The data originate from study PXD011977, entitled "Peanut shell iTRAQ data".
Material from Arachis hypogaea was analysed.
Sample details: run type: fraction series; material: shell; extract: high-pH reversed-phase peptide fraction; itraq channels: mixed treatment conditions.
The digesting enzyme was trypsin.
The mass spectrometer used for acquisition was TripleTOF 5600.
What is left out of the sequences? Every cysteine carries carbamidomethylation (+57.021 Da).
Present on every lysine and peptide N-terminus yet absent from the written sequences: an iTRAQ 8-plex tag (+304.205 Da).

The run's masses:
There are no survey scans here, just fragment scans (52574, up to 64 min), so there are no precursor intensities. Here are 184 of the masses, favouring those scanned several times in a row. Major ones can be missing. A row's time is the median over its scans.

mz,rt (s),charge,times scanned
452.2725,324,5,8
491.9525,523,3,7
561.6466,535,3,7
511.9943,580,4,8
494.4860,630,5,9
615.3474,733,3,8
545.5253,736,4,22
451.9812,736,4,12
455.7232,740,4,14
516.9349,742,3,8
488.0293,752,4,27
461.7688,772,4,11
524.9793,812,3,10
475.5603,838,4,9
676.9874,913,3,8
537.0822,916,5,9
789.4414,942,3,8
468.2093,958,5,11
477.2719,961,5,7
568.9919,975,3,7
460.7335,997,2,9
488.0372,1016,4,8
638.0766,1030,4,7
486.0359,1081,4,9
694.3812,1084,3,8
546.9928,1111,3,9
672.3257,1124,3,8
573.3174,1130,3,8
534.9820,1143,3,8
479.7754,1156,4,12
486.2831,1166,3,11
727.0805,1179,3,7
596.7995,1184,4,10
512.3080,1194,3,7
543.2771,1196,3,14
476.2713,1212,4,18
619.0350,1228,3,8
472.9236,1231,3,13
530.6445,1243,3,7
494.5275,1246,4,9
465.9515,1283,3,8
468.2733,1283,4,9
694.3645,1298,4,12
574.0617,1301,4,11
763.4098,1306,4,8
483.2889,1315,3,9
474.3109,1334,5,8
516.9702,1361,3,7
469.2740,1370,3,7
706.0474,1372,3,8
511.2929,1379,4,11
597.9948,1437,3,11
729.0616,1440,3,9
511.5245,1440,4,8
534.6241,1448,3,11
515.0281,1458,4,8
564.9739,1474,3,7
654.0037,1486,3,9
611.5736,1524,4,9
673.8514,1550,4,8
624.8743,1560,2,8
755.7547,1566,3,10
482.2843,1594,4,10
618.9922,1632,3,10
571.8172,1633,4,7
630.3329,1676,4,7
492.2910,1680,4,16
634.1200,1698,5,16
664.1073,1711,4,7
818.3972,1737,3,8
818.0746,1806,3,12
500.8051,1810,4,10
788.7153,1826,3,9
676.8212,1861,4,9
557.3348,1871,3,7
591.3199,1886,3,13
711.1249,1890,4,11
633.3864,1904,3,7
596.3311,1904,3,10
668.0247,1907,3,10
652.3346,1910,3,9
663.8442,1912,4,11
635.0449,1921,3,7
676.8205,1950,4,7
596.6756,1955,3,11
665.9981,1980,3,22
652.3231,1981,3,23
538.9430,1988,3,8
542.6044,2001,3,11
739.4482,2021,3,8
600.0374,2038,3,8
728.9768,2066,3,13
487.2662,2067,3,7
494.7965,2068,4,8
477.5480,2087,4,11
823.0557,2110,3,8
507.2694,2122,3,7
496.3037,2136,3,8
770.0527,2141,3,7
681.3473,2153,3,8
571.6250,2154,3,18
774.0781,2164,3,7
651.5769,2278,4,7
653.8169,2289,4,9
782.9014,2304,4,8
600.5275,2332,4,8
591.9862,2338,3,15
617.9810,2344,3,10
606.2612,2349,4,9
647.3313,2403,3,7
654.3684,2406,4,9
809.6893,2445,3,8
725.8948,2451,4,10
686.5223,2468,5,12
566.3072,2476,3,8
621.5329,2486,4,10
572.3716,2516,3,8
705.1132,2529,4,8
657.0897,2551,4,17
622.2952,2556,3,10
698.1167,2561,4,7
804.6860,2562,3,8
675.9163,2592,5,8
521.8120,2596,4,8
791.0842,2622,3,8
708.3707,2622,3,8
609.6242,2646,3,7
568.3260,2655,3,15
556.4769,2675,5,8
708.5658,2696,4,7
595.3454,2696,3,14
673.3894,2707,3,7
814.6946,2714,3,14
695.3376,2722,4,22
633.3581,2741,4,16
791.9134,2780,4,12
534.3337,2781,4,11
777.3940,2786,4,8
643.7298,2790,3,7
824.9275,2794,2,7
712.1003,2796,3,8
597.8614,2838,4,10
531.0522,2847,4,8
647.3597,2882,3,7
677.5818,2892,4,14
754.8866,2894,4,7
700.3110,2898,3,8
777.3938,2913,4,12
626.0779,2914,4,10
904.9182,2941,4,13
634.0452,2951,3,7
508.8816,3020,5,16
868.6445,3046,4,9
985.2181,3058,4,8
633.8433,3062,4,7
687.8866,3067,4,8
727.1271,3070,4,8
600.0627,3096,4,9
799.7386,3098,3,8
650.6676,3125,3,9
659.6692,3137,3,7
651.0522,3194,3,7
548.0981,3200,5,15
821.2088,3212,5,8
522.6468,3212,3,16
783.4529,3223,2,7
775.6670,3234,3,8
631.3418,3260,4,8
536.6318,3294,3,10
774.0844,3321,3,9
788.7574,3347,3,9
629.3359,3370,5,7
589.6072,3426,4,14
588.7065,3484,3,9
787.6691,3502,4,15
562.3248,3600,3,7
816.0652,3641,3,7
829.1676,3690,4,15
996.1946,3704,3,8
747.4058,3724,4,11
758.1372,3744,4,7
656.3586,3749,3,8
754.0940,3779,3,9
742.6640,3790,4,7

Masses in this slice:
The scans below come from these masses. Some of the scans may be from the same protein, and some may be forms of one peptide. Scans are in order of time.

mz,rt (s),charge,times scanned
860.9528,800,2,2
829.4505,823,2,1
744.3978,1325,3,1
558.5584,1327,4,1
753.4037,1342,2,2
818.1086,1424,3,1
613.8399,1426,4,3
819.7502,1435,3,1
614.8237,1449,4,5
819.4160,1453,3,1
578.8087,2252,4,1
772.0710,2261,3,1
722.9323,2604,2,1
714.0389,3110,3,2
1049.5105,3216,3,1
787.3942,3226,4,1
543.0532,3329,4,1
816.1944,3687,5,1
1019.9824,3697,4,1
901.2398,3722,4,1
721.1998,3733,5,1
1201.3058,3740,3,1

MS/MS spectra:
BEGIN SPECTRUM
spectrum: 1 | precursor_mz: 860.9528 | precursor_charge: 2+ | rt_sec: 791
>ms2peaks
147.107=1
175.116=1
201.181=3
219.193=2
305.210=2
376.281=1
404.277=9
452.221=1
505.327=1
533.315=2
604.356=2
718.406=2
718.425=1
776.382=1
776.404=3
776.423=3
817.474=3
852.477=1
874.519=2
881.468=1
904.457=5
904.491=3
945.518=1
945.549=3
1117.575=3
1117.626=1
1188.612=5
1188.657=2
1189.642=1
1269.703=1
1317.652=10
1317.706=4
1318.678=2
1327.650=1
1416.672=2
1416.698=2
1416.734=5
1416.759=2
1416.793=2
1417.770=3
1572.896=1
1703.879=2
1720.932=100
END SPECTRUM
Best match: VEANVGAPQVNYR
Conf.: very high, 99%
Other candidates: none close
From: Elongation factor G, chloroplastic (Ahy_B01g053859, A0A445ASQ8)
Ions assigned:
* 175.116 = y1
* 305.210 = tag ion
* 376.281 = a1
* 404.277 = b1
* 452.221 = y3
* 505.327 = a2
* 533.315 = b2
* 604.356 = b3
* 718.406 = b4
* 776.404 = y6
* 817.474 = b5
* 904.457 = y8
* 945.518 = b7
* 1117.575 = y10
* 1188.612 = y11
* 1269.703 = b10
* 1317.652 = y12

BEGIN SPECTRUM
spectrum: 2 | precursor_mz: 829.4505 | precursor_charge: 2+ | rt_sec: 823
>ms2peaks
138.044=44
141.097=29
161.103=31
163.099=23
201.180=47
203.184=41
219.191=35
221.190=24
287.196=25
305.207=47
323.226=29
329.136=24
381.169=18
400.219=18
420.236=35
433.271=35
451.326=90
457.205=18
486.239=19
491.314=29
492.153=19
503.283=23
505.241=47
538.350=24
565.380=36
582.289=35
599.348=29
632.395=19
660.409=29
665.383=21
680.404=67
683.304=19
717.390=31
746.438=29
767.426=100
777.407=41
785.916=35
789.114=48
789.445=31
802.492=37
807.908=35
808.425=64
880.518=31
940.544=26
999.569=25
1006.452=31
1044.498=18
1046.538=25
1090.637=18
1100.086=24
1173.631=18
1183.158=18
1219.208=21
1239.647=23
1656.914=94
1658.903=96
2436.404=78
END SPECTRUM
Best match: no reliable match

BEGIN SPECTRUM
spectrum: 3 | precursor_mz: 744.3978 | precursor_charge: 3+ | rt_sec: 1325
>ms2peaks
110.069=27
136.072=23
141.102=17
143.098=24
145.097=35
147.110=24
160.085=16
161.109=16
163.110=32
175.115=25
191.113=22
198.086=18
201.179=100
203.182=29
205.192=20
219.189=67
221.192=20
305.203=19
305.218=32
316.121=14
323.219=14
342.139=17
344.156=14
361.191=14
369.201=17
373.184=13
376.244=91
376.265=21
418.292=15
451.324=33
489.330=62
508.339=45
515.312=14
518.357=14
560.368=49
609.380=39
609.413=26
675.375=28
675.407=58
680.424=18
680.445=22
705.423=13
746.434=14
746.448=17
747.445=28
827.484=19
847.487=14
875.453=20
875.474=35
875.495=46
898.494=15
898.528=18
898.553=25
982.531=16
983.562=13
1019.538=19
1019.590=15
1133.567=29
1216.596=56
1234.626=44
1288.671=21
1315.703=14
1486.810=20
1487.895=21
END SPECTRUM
Best match: AIADAESGNTVAFATGK
Conf.: very high, 99%
Other candidates: none close
From: RNA helicase (Ahy_A01g004232, A0A445EVK0)
Ions assigned:
* 305.203 = y3++
* 376.244 = b1
* 451.324 = y1
* 489.330 = b2
* 508.339 = y2
* 560.368 = b3
* 609.380 = y3
* 675.407 = b4
* 680.424 = y4
* 746.434 = b5
* 827.484 = y5
* 875.474 = b6
* 898.528 = y6
* 1019.538 = b8
* 1133.567 = b9
* 1216.596 = b10-H2O
* 1234.626 = b10
* 1315.703 = b11-H2O

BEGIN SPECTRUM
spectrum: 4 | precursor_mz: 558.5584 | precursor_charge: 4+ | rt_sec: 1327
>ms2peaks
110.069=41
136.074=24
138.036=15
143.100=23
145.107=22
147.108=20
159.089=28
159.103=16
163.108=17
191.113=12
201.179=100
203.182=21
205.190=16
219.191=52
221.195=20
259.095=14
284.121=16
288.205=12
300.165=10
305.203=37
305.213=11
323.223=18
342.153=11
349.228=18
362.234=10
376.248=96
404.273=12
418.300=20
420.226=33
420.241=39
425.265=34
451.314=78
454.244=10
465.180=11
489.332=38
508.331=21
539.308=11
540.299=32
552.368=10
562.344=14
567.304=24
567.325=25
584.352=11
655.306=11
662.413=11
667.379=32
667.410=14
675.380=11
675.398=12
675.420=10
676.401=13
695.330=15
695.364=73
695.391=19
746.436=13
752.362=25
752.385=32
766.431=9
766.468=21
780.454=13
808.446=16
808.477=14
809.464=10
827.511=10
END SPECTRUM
Same neutral mass as scan 3, at another charge and at about the same time. The peaks in common include that scan's b1, b2, b4, b5, y1, y2 and y3++.
Best match: AIADAESGNTVAFATGK
Conf.: high, 90%
Other candidates: none close
From: RNA helicase (Ahy_A01g004232, A0A445EVK0)
Ions assigned:
* 305.203 = y3++
* 305.213 = tag ion
* 376.248 = b1
* 451.314 = y1
* 489.332 = b2
* 508.331 = y2
* 662.413 = y4-H2O
* 675.398 = b4
* 746.436 = b5

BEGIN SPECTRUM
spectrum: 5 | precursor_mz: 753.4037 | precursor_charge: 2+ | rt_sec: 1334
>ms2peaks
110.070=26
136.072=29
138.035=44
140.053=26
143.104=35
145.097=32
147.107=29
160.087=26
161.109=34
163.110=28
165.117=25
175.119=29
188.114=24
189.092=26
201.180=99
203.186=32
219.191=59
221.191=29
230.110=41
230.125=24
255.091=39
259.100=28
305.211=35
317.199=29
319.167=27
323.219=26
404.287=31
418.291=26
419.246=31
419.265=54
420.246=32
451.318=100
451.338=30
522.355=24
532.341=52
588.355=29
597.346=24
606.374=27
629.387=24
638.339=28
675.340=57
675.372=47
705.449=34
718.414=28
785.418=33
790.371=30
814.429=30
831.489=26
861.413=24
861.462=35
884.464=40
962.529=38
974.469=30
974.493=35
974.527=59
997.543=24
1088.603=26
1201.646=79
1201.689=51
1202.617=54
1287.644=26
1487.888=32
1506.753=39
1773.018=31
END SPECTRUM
Best match: NILADINEGSR
Conf.: high, 90%
Other candidates: none close
From: Transcription factor Pur-alpha 1 (Ahy_A04g020325, A0A444ZHK3)
Ions assigned:
* 175.119 = y1
* 305.211 = tag ion
* 532.341 = b2
* 675.340 = y6
* 790.371 = y7
* 831.489 = b5
* 861.413 = y8
* 974.493 = y9

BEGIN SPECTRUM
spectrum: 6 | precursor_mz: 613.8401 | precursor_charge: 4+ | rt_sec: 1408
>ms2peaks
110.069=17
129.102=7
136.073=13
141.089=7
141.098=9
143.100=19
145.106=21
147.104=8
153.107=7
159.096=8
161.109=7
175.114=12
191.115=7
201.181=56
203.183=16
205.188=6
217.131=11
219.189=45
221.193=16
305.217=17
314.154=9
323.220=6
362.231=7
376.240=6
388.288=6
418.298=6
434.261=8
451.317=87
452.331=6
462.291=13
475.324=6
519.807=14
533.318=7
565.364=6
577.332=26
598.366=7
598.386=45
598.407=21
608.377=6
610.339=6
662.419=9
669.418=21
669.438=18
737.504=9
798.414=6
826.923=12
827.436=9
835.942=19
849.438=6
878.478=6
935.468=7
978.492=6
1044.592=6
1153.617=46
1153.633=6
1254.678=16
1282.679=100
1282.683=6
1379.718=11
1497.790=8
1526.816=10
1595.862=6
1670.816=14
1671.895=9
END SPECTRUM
Best match: KADDDEPFSGLAFK
Conf.: very high, 99%
Other candidates: none close
From: Elongation factor G, chloroplastic (Ahy_B01g053859, A0A445ASQ8)
Ions assigned:
* 451.317 = y1
* 462.291 = b3++
* 519.807 = b4++
* 577.332 = y8-NH3++
* 598.386 = y2
* 669.418 = y3
* 737.504 = b1
* 798.414 = b9-H2O++
* 826.923 = b10-H2O++
* 835.942 = b10++
* 1153.633 = b5
* 1254.678 = a6
* 1282.679 = b6
* 1282.683 = y9-NH3
* 1379.718 = b7
* 1526.816 = b8
* 1670.816 = b10

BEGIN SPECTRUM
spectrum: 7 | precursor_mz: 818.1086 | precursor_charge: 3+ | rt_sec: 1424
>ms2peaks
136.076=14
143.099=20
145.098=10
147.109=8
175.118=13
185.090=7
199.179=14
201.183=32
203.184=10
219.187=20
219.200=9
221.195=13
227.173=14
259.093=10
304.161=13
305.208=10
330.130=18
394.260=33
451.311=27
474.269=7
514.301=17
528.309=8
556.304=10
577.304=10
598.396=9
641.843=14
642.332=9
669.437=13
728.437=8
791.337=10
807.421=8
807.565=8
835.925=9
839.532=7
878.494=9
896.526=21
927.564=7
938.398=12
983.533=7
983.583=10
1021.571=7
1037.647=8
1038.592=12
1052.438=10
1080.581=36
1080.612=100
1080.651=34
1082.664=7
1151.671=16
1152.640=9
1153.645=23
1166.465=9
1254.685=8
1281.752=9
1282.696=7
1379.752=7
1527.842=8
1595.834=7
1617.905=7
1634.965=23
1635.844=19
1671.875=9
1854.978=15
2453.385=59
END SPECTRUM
Same neutral mass as scan 6, at another charge and at about the same time. The peaks in common include that scan's b5, b6, b10++, y1 and y2.
Best match: KADDDEPFSGLAFK
Conf.: very high, 99%
Other candidates: none close
From: Elongation factor G, chloroplastic (Ahy_B01g053859, A0A445ASQ8)
Ions assigned:
* 451.311 = y1
* 528.309 = y7-H2O++
* 598.396 = y2
* 641.843 = b6++
* 669.437 = y3
* 807.421 = b9++
* 835.925 = b10++
* 839.532 = y5
* 1021.571 = b4-NH3
* 1038.592 = b4
* 1153.645 = b5
* 1254.685 = a6
* 1282.696 = b6
* 1379.752 = b7
* 1595.834 = b9-H2O
* 1854.978 = b12

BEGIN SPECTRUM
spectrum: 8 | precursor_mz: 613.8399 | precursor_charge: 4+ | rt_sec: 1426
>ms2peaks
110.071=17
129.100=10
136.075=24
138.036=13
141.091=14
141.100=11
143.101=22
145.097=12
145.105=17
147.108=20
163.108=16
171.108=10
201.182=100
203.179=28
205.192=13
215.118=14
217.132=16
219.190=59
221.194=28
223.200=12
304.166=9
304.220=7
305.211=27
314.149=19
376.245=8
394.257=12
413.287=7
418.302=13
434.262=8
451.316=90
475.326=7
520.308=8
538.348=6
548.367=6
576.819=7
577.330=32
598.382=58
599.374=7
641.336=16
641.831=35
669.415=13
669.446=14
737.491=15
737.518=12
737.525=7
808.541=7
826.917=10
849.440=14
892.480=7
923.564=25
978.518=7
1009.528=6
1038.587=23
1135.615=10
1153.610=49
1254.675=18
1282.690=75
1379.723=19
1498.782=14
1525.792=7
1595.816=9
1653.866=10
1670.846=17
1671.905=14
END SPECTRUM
Same precursor as scan 6 and at about the same time. Shared peaks include that scan's b1, b5, b6, b7, b10, y1, y2 and y3.
Best match: KADDDEPFSGLAFK
Conf.: very high, 99%
Other candidates: none close
From: Elongation factor G, chloroplastic (Ahy_B01g053859, A0A445ASQ8)
Ions assigned:
* 305.211 = tag ion
* 451.316 = y1
* 577.330 = b5++
* 598.382 = y2
* 641.831 = b6++
* 669.415 = y3
* 737.518 = b1
* 808.541 = b2
* 826.917 = b10-H2O++
* 892.480 = b11++
* 923.564 = b3
* 1038.587 = b4
* 1135.615 = b5-H2O
* 1153.610 = b5
* 1254.675 = a6
* 1282.690 = b6
* 1379.723 = b7
* 1595.816 = b9-H2O
* 1670.846 = b10

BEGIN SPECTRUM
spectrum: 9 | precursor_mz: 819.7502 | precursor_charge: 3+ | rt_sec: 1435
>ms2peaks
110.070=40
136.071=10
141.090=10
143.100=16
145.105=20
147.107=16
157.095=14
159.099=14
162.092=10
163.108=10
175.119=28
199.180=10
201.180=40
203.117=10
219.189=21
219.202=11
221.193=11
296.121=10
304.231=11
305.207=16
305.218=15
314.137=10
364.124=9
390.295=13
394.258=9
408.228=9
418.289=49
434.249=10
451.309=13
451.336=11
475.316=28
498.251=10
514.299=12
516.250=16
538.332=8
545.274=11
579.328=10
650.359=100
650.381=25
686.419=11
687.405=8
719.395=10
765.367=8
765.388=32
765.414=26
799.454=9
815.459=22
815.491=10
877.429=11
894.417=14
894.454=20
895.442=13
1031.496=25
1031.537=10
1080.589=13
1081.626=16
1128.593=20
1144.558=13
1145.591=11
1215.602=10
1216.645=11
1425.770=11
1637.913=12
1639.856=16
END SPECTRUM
Best match: IGPNEPSELAIHEN(+0.98)AYGLAR isolated at M+1
Conf.: high, 90%
Other candidates: none close
From: Fructose-bisphosphate aldolase (Ahy_B06g083092, A0A444YP93)
Ions assigned:
* 110.070 = H immonium
* 175.119 = y1
* 296.121 = internal EPS-H2O
* 314.137 = internal EPS
* 390.295 = a1
* 418.289 = b1
* 475.316 = b2
* 498.251 = internal PSELA
* 516.250 = y9++
* 579.328 = y5
* 650.359 = y6
* 686.419 = b4
* 765.388 = y7
* 815.459 = b5
* 877.429 = y16-NH3++
* 894.417 = y8
* 895.442 = b14-NH3++
* 1031.496 = y9
* 1128.593 = b8
* 1144.558 = y10
* 1215.602 = y11
* 1425.770 = b11

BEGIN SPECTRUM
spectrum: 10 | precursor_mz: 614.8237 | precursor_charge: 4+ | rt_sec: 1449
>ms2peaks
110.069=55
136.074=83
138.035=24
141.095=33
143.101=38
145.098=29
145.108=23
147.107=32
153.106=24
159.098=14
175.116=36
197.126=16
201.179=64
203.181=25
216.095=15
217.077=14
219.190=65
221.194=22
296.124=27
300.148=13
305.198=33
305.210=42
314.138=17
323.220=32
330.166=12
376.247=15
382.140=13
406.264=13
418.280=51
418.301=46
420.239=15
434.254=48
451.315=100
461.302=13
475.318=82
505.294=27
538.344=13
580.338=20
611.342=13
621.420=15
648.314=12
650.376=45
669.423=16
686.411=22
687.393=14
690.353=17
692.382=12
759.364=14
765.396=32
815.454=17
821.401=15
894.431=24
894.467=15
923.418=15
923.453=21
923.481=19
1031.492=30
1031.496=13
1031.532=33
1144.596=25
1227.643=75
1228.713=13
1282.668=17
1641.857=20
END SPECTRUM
Best match: IGPNEPSELAIHEN(+0.98)AYGLAR
Conf.: moderate, 75%
Other candidates: none close
From: Fructose-bisphosphate aldolase (Ahy_B06g083092, A0A444YP93), if the peptide is right
Ions assigned:
* 110.069 = H immonium
* 136.074 = Y immonium
* 175.116 = y1
* 305.210 = tag ion
* 330.166 = internal SEL
* 418.301 = b1
* 475.318 = b2
* 611.342 = internal PSELAI
* 686.411 = b4
* 765.396 = y7
* 815.454 = b5
* 821.401 = y15++
* 894.431 = y8
* 1031.492 = y9
* 1144.596 = y10

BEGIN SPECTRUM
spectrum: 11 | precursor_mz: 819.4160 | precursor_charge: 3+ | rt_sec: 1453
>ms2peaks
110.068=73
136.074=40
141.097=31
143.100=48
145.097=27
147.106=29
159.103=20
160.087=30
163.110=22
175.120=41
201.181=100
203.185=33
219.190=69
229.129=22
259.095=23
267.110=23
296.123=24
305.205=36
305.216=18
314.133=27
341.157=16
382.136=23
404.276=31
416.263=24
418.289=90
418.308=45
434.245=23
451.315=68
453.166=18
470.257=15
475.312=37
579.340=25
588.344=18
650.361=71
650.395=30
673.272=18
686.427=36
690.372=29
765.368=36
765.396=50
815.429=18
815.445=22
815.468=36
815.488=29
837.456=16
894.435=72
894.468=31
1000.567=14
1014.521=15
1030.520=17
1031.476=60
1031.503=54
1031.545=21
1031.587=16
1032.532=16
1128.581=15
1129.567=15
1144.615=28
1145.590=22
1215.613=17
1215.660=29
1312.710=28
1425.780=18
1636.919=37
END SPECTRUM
Best match: IGPNEPSELAIHEN(+0.98)AYGLAR
Conf.: very high, 99%
Other candidates: none close
From: Fructose-bisphosphate aldolase (Ahy_B06g083092, A0A444YP93)
Ions assigned:
* 110.068 = H immonium
* 136.074 = Y immonium
* 175.120 = y1
* 229.129 = y2-NH3
* 305.216 = tag ion
* 382.136 = internal HEN(+0.98)
* 416.263 = y4
* 418.289 = b1
* 475.312 = b2
* 650.361 = y6
* 686.427 = b4
* 765.396 = y7
* 815.468 = b5
* 837.456 = b13-H2O++
* 894.435 = y8
* 1031.503 = y9
* 1128.581 = b8
* 1215.613 = y11
* 1312.710 = b10
* 1425.780 = b11

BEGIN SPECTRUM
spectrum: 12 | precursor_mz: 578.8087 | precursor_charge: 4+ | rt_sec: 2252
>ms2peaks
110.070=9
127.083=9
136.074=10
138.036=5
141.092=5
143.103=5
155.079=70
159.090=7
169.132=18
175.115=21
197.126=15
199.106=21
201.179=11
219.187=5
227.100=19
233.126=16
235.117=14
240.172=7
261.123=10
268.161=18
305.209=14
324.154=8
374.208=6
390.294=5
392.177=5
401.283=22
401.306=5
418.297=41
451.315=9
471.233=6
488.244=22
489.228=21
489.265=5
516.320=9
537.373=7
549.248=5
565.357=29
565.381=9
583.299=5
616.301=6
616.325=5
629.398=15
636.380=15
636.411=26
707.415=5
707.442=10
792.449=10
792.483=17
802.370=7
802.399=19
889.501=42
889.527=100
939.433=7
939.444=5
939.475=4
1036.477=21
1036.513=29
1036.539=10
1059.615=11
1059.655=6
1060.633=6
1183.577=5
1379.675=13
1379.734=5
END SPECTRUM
Best match: IFAAPEPVFPHWQPSER
Conf.: very high, 99%
Other candidates: none close
From: RNA helicase (Ahy_A01g004232, A0A445EVK0)
Ions assigned:
* 110.070 = H immonium
* 159.090 = W immonium
* 324.154 = internal PEP
* 390.294 = a1
* 418.297 = b1
* 488.244 = y4
* 537.373 = a2
* 565.357 = b2
* 583.299 = y15+++
* 616.301 = y5
* 636.411 = b3
* 707.442 = b4
* 802.399 = y6
* 939.444 = y7
* 1036.513 = y8
* 1183.577 = y9
* 1379.675 = y11

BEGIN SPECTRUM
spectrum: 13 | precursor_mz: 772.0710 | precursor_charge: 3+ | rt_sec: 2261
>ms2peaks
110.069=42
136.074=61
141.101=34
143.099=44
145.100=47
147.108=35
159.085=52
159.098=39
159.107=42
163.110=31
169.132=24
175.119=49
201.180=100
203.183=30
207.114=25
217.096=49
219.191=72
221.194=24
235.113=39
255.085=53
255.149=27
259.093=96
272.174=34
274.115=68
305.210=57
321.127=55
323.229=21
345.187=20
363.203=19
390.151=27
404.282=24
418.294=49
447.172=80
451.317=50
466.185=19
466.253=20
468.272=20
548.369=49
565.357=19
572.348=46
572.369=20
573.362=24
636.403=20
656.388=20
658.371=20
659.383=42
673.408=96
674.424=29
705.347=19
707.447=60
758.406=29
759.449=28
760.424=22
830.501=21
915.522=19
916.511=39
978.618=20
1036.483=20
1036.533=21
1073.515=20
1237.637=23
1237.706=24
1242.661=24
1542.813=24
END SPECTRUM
Best match: IFAAPEPVFPHWQPSER isolated at M+2
Conf.: low, 55%
Other candidates: none close
From: RNA helicase (Ahy_A01g004232, A0A445EVK0), if the peptide is right
Ions assigned:
* 110.069 = H immonium
* 175.119 = y1
* 305.210 = tag ion
* 418.294 = b1
* 565.357 = b2
* 636.403 = b3
* 707.447 = b4
* 915.522 = b6-H2O
* 1036.483 = y8

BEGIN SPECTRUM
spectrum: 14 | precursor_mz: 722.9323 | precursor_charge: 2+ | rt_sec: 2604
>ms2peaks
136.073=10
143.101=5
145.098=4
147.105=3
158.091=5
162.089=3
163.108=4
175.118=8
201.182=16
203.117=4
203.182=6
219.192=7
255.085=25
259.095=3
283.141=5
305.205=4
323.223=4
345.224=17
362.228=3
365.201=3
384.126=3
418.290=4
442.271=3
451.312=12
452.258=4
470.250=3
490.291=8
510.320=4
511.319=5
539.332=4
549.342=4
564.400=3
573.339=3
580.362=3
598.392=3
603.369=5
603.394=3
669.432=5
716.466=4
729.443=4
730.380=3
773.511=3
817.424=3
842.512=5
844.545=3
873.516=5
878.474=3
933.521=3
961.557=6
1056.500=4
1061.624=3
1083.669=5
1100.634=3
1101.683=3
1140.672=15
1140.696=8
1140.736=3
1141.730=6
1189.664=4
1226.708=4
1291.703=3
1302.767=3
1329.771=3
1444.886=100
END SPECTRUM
Best match: GGAILGVLDLGR
Conf.: high, 90%
Other candidates: none close
From: Actin-related protein 9 (Ahy_A09g043147, A0A445BHN1)
Ions assigned:
* 158.091 = y1-NH3
* 175.118 = y1
* 345.224 = y3
* 362.228 = b1
* 490.291 = b3
* 573.339 = y5
* 603.369 = b4
* 716.466 = b5
* 842.512 = y8
* 1083.669 = y11
* 1444.886 = precursor

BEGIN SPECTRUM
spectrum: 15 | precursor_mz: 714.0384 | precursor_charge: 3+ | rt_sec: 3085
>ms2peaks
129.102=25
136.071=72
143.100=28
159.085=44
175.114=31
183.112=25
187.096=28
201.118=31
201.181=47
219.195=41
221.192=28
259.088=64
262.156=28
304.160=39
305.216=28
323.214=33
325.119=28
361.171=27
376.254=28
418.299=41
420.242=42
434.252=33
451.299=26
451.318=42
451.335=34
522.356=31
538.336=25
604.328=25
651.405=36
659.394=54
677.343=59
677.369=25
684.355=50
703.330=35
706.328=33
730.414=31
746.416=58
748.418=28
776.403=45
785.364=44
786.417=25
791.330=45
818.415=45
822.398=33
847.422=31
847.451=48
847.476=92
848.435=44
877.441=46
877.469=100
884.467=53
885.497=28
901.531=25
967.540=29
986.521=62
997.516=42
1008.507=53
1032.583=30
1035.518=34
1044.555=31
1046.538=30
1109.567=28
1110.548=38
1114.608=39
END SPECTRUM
Best match: DAADVAIATMMSGIQVSR
Conf.: high, 90%
Other candidates: none close
From: D-lactate dehydrogenase (cytochrome) (Ahy_A06g026916, A0A445CM21)
Ions assigned:
* 262.156 = y2
* 305.216 = tag ion
* 420.242 = b1
* 659.394 = y6
* 677.343 = b4
* 746.416 = y7
* 748.418 = a5
* 776.403 = b5
* 847.451 = b6
* 877.469 = y8
* 1008.507 = y9
* 1109.567 = y10
* 1114.608 = b9-H2O

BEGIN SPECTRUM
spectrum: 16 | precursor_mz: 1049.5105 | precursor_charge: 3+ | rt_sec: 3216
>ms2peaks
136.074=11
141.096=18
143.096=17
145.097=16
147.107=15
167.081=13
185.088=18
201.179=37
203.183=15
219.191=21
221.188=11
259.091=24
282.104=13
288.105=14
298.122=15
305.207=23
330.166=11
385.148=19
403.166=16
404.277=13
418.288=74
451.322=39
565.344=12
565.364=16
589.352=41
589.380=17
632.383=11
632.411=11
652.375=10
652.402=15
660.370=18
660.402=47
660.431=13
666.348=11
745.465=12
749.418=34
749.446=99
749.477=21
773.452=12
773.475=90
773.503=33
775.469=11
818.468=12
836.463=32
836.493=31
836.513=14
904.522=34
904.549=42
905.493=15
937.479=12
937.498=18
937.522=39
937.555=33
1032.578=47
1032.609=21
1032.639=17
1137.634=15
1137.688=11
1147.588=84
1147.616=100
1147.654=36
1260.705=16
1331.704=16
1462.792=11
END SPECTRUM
Best match: LGNALMQDPSMSSMLESLTSPSNK
Conf.: very high, 99%
Other candidates: none close
From: Ankyrin repeat domain-containing protein 2B (DS421_19g635340, A0A6B9V2M1)
Ions assigned:
* 330.166 = internal LES
* 403.166 = internal PSMS
* 451.322 = y1
* 565.364 = y2
* 589.352 = b3
* 652.402 = y3
* 660.402 = b4
* 749.446 = y4
* 773.475 = b5
* 818.468 = y5-H2O
* 836.493 = y5
* 904.522 = b6
* 937.522 = y6
* 1032.578 = b7
* 1032.609 = y7-H2O
* 1137.634 = y8
* 1147.616 = b8
* 1331.704 = b10

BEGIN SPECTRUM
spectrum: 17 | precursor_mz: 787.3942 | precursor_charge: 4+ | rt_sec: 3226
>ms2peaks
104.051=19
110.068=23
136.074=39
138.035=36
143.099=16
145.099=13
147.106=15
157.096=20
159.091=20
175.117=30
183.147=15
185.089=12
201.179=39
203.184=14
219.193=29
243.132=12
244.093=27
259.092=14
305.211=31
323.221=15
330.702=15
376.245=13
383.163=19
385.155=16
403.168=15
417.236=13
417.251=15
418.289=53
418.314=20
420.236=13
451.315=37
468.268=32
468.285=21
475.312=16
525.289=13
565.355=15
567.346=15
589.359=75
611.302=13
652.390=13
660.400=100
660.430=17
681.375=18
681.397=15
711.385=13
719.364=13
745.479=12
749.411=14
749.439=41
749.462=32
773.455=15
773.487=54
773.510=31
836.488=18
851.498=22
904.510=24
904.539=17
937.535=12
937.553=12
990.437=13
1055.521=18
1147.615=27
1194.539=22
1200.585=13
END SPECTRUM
The same neutral mass as scan 16, in a different charge state and at about the same time. The peaks in common include scan 16's b6, b8, y1, y2, y3, y4, y5 and y6.
Best match: LGNALMQDPSMSSMLESLTSPSNK
Conf.: very high, 99%
Other candidates: none close
From: Ankyrin repeat domain-containing protein 2B (DS421_19g635340, A0A6B9V2M1)
Ions assigned:
* 104.051 = M immonium
* 305.211 = tag ion
* 418.289 = b1
* 451.315 = y1
* 475.312 = b2
* 565.355 = y2
* 589.359 = b3
* 652.390 = y3
* 660.400 = b4
* 681.375 = y10-H2O++
* 749.439 = y4
* 773.487 = b5
* 836.488 = y5
* 904.510 = b6
* 937.535 = y6
* 1147.615 = b8

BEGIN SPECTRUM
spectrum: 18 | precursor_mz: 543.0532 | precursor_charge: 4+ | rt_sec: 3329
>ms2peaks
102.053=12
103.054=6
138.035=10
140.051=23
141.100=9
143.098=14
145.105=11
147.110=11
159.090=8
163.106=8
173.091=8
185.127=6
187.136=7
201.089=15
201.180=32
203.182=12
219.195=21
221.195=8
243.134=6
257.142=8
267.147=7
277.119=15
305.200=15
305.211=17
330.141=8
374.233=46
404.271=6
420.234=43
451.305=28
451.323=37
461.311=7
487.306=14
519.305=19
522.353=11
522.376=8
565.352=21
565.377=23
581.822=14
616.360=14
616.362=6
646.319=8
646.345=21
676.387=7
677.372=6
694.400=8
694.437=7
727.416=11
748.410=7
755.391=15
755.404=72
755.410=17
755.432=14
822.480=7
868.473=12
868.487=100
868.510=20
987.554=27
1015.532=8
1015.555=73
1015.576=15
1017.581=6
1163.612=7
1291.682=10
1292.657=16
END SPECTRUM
Best match: unassigned

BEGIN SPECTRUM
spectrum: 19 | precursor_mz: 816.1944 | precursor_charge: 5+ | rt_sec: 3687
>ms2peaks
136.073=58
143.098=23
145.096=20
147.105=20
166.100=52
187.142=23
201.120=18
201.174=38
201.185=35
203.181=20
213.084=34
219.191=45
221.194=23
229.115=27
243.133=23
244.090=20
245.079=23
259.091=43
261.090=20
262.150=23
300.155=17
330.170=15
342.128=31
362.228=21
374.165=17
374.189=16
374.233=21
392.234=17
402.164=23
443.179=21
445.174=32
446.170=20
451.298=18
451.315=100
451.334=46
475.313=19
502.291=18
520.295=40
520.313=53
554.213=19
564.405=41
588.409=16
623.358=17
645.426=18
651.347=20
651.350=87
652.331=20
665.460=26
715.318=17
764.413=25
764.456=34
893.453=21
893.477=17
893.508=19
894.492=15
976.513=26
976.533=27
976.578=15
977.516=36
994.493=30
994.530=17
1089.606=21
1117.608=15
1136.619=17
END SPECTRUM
Best match: SQMIETIVELDDQAMENYLEGVEPDEETIK
Conf.: high, 90%
Other candidates: none close
From: Elongation factor G, chloroplastic (Ahy_B01g053859, A0A445ASQ8)
Ions assigned:
* 300.155 = internal LEG
* 446.170 = internal DQAM
* 451.315 = y1
* 502.291 = b2-H2O
* 520.295 = b2
* 564.405 = y2
* 623.358 = a3
* 651.347 = b3
* 665.460 = y3
* 764.413 = b4
* 893.477 = b5
* 976.513 = b6-H2O
* 994.530 = b6
* 1089.606 = b7-H2O
* 1117.608 = y7-H2O

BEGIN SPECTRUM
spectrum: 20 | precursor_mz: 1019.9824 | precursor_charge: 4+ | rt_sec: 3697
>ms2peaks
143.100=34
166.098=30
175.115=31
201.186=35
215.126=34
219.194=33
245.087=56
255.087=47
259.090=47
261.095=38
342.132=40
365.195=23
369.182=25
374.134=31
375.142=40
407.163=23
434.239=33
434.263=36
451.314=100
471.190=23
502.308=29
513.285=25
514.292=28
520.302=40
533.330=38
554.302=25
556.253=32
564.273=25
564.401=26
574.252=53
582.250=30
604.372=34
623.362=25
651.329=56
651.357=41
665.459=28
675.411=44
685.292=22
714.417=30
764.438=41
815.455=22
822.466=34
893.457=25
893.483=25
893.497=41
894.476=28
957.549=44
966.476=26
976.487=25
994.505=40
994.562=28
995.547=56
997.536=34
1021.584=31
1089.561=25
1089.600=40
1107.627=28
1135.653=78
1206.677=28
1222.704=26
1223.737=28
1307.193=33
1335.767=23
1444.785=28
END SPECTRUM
Same neutral mass as scan 19, in a different charge state and at about the same time. Shared peaks include that scan's b2, b5, y1, y2 and y3.
Best match: SQMIETIVELDDQAMENYLEGVEPDEETIK
Conf.: high, 90%
Other candidates: none close
From: Elongation factor G, chloroplastic (Ahy_B01g053859, A0A445ASQ8)
Ions assigned:
* 451.314 = y1
* 520.302 = b2
* 564.401 = y2
* 665.459 = y3
* 764.438 = b4
* 893.483 = b5
* 994.505 = b6
* 1089.600 = b7-H2O
* 1206.677 = b8

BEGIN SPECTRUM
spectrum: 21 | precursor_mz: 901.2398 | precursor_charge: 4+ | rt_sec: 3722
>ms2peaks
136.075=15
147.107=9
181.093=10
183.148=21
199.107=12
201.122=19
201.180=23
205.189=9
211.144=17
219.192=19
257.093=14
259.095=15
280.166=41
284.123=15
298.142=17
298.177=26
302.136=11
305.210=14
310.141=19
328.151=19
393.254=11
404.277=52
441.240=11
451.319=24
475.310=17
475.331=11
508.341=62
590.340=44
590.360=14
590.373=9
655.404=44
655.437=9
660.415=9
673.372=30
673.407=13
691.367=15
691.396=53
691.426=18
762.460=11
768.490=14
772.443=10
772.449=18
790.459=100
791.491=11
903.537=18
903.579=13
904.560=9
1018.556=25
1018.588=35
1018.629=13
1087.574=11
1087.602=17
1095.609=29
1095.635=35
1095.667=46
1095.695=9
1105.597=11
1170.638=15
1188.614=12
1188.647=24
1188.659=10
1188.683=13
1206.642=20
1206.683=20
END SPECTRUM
Best match: VADTVLDSTPLSIYTVDSVLLPTELFGK
Conf.: very high, 99%
Other candidates: none close
From: FAS1 domain-containing protein (Ahy_A04g018545, A0A445DDZ5)
Ions assigned:
* 136.075 = Y immonium
* 183.148 = internal PL-CO
* 199.107 = internal TP
* 201.122 = internal TV
* 211.144 = internal PL
* 280.166 = internal PLS-H2O
* 284.123 = internal VDS-H2O
* 298.177 = internal PLS
* 302.136 = internal VDS
* 305.210 = tag ion
* 310.141 = internal PTE-H2O
* 328.151 = internal PTE
* 404.277 = b1
* 451.319 = y1
* 475.310 = b2
* 508.341 = y2
* 590.340 = b3
* 655.404 = y3
* 673.372 = b4-H2O
* 691.396 = b4
* 762.460 = a5
* 768.490 = y4
* 772.449 = b5-H2O
* 790.459 = b5
* 903.537 = b6
* 1018.588 = b7
* 1087.602 = b8-H2O
* 1095.635 = y7
* 1105.597 = b8
* 1188.647 = b9-H2O
* 1206.642 = b9

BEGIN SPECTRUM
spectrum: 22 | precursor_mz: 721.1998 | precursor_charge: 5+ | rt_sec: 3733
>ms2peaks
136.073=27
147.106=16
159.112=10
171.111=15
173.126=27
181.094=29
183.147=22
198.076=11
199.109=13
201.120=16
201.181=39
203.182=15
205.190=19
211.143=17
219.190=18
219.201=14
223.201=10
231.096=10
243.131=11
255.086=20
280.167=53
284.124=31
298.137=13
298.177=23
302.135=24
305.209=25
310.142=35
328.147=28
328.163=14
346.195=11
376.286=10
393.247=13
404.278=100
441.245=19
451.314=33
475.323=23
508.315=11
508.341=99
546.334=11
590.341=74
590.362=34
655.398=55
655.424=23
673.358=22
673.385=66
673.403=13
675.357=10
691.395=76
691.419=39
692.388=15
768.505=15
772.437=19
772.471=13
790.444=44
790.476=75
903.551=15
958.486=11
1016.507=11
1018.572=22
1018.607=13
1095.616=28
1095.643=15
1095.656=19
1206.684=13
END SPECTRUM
Same neutral mass as scan 21, at another charge and at about the same time. Shared peaks include scan 21's b5, b6, b7, y1, y2, y3, y4 and y7.
Best match: VADTVLDSTPLSIYTVDSVLLPTELFGK
Conf.: high, 90%
Other candidates: none close
From: FAS1 domain-containing protein (Ahy_A04g018545, A0A445DDZ5)
Ions assigned:
* 199.109 = internal TP
* 211.143 = internal PL
* 231.096 = internal TE
* 280.167 = internal PLS-H2O
* 284.124 = internal VDS-H2O
* 298.177 = internal PLS
* 302.135 = internal VDS
* 376.286 = a1
* 404.278 = b1
* 451.314 = y1
* 475.323 = b2
* 508.341 = y2
* 590.341 = b3
* 655.398 = y3
* 673.385 = b4-H2O
* 691.395 = b4
* 768.505 = y4
* 772.437 = b5-H2O
* 790.476 = b5
* 903.551 = b6
* 1018.572 = b7
* 1095.643 = y7

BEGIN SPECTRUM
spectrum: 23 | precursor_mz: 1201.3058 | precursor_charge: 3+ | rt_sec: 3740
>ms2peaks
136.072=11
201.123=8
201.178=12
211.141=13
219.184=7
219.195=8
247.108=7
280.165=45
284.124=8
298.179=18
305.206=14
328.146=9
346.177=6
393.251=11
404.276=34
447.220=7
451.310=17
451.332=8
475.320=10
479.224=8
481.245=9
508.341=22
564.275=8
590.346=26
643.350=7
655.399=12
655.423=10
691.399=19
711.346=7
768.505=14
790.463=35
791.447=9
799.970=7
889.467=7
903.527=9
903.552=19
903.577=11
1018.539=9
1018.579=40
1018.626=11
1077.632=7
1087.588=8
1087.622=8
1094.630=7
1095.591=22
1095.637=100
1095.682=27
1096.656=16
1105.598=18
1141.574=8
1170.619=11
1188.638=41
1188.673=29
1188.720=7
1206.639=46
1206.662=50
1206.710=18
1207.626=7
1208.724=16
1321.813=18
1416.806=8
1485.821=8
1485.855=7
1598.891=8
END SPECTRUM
The same neutral mass as scan 21, at another charge and at about the same time. Recurring here: that scan's b7, b8, b9, y1, y2, y3, y4 and y7.
Best match: VADTVLDSTPLSIYTVDSVLLPTELFGK
Conf.: very high, 99%
Other candidates: none close
From: FAS1 domain-containing protein (Ahy_A04g018545, A0A445DDZ5)
Ions assigned:
* 201.123 = internal TV
* 280.165 = internal PLS-H2O
* 298.179 = internal PLS
* 404.276 = b1
* 451.310 = y1
* 475.320 = b2
* 508.341 = y2
* 590.346 = b3
* 655.399 = y3
* 691.399 = b4
* 768.505 = y4
* 790.463 = b5
* 903.527 = y14-NH3++
* 903.552 = b6
* 1018.579 = b7
* 1077.632 = y7-H2O
* 1087.588 = b8-H2O
* 1095.637 = y7
* 1105.598 = b8
* 1188.638 = b9-H2O
* 1206.662 = b9
* 1208.724 = y8
* 1321.813 = y9
* 1416.806 = b11
* 1485.821 = b12-H2O
* 1598.891 = b13-H2O

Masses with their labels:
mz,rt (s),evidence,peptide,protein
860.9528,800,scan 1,VEANVGAPQVNYR,"Elongation factor G, chloroplastic (A0A445ASQ8)"
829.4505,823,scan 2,unlabelled,-
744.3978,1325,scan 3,AIADAESGNTVAFATGK,RNA helicase (A0A445EVK0)
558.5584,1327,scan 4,AIADAESGNTVAFATGK,RNA helicase (A0A445EVK0)
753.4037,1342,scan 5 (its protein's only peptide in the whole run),NILADINEGSR,Transcription factor Pur-alpha 1 (A0A444ZHK3) (rests on one peptide)
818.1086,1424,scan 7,KADDDEPFSGLAFK,"Elongation factor G, chloroplastic (A0A445ASQ8)"
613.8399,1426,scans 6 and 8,KADDDEPFSGLAFK,"Elongation factor G, chloroplastic (A0A445ASQ8)"
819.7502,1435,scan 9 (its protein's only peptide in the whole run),IGPNEPSELAIHEN(+0.98)AYGLAR isolated at M+1,Fructose-bisphosphate aldolase (A0A444YP93) (rests on one peptide)
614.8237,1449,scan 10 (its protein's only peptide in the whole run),IGPNEPSELAIHEN(+0.98)AYGLAR (uncertain),"Fructose-bisphosphate aldolase (A0A444YP93), if the peptide is right (rests on one peptide)"
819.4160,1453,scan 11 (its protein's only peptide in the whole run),IGPNEPSELAIHEN(+0.98)AYGLAR,Fructose-bisphosphate aldolase (A0A444YP93) (rests on one peptide)
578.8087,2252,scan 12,IFAAPEPVFPHWQPSER,RNA helicase (A0A445EVK0)
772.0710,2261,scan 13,IFAAPEPVFPHWQPSER isolated at M+2 (uncertain),"RNA helicase (A0A445EVK0), if the peptide is right"
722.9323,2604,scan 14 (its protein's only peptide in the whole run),GGAILGVLDLGR,Actin-related protein 9 (A0A445BHN1) (rests on one peptide)
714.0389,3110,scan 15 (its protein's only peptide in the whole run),DAADVAIATMMSGIQVSR,D-lactate dehydrogenase (cytochrome) (A0A445CM21) (rests on one peptide)
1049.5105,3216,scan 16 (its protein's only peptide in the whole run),LGNALMQDPSMSSMLESLTSPSNK,Ankyrin repeat domain-containing protein 2B (A0A6B9V2M1) (rests on one peptide)
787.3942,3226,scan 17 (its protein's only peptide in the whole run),LGNALMQDPSMSSMLESLTSPSNK,Ankyrin repeat domain-containing protein 2B (A0A6B9V2M1) (rests on one peptide)
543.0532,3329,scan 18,unlabelled,-
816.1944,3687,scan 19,SQMIETIVELDDQAMENYLEGVEPDEETIK,"Elongation factor G, chloroplastic (A0A445ASQ8)"
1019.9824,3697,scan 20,SQMIETIVELDDQAMENYLEGVEPDEETIK,"Elongation factor G, chloroplastic (A0A445ASQ8)"
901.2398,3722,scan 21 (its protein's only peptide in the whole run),VADTVLDSTPLSIYTVDSVLLPTELFGK,FAS1 domain-containing protein (A0A445DDZ5) (rests on one peptide)
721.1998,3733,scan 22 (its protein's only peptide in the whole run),VADTVLDSTPLSIYTVDSVLLPTELFGK,FAS1 domain-containing protein (A0A445DDZ5) (rests on one peptide)
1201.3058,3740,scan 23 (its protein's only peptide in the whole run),VADTVLDSTPLSIYTVDSVLLPTELFGK,FAS1 domain-containing protein (A0A445DDZ5) (rests on one peptide)

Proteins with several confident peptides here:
- Scans 1, 6, 7, 8, 19 and 20: 3 peptides of Elongation factor G, chloroplastic (Ahy_B01g053859, A0A445ASQ8). These scans cover residues 297-326, 387-400 and 556-568 of its 781 residues.
- Scans 3, 4 and 12: 2 peptides of RNA helicase (Ahy_A01g004232, A0A445EVK0). These scans cover residues 101-117 and 522-538 of its 596 residues. Scan 13 may belong here too.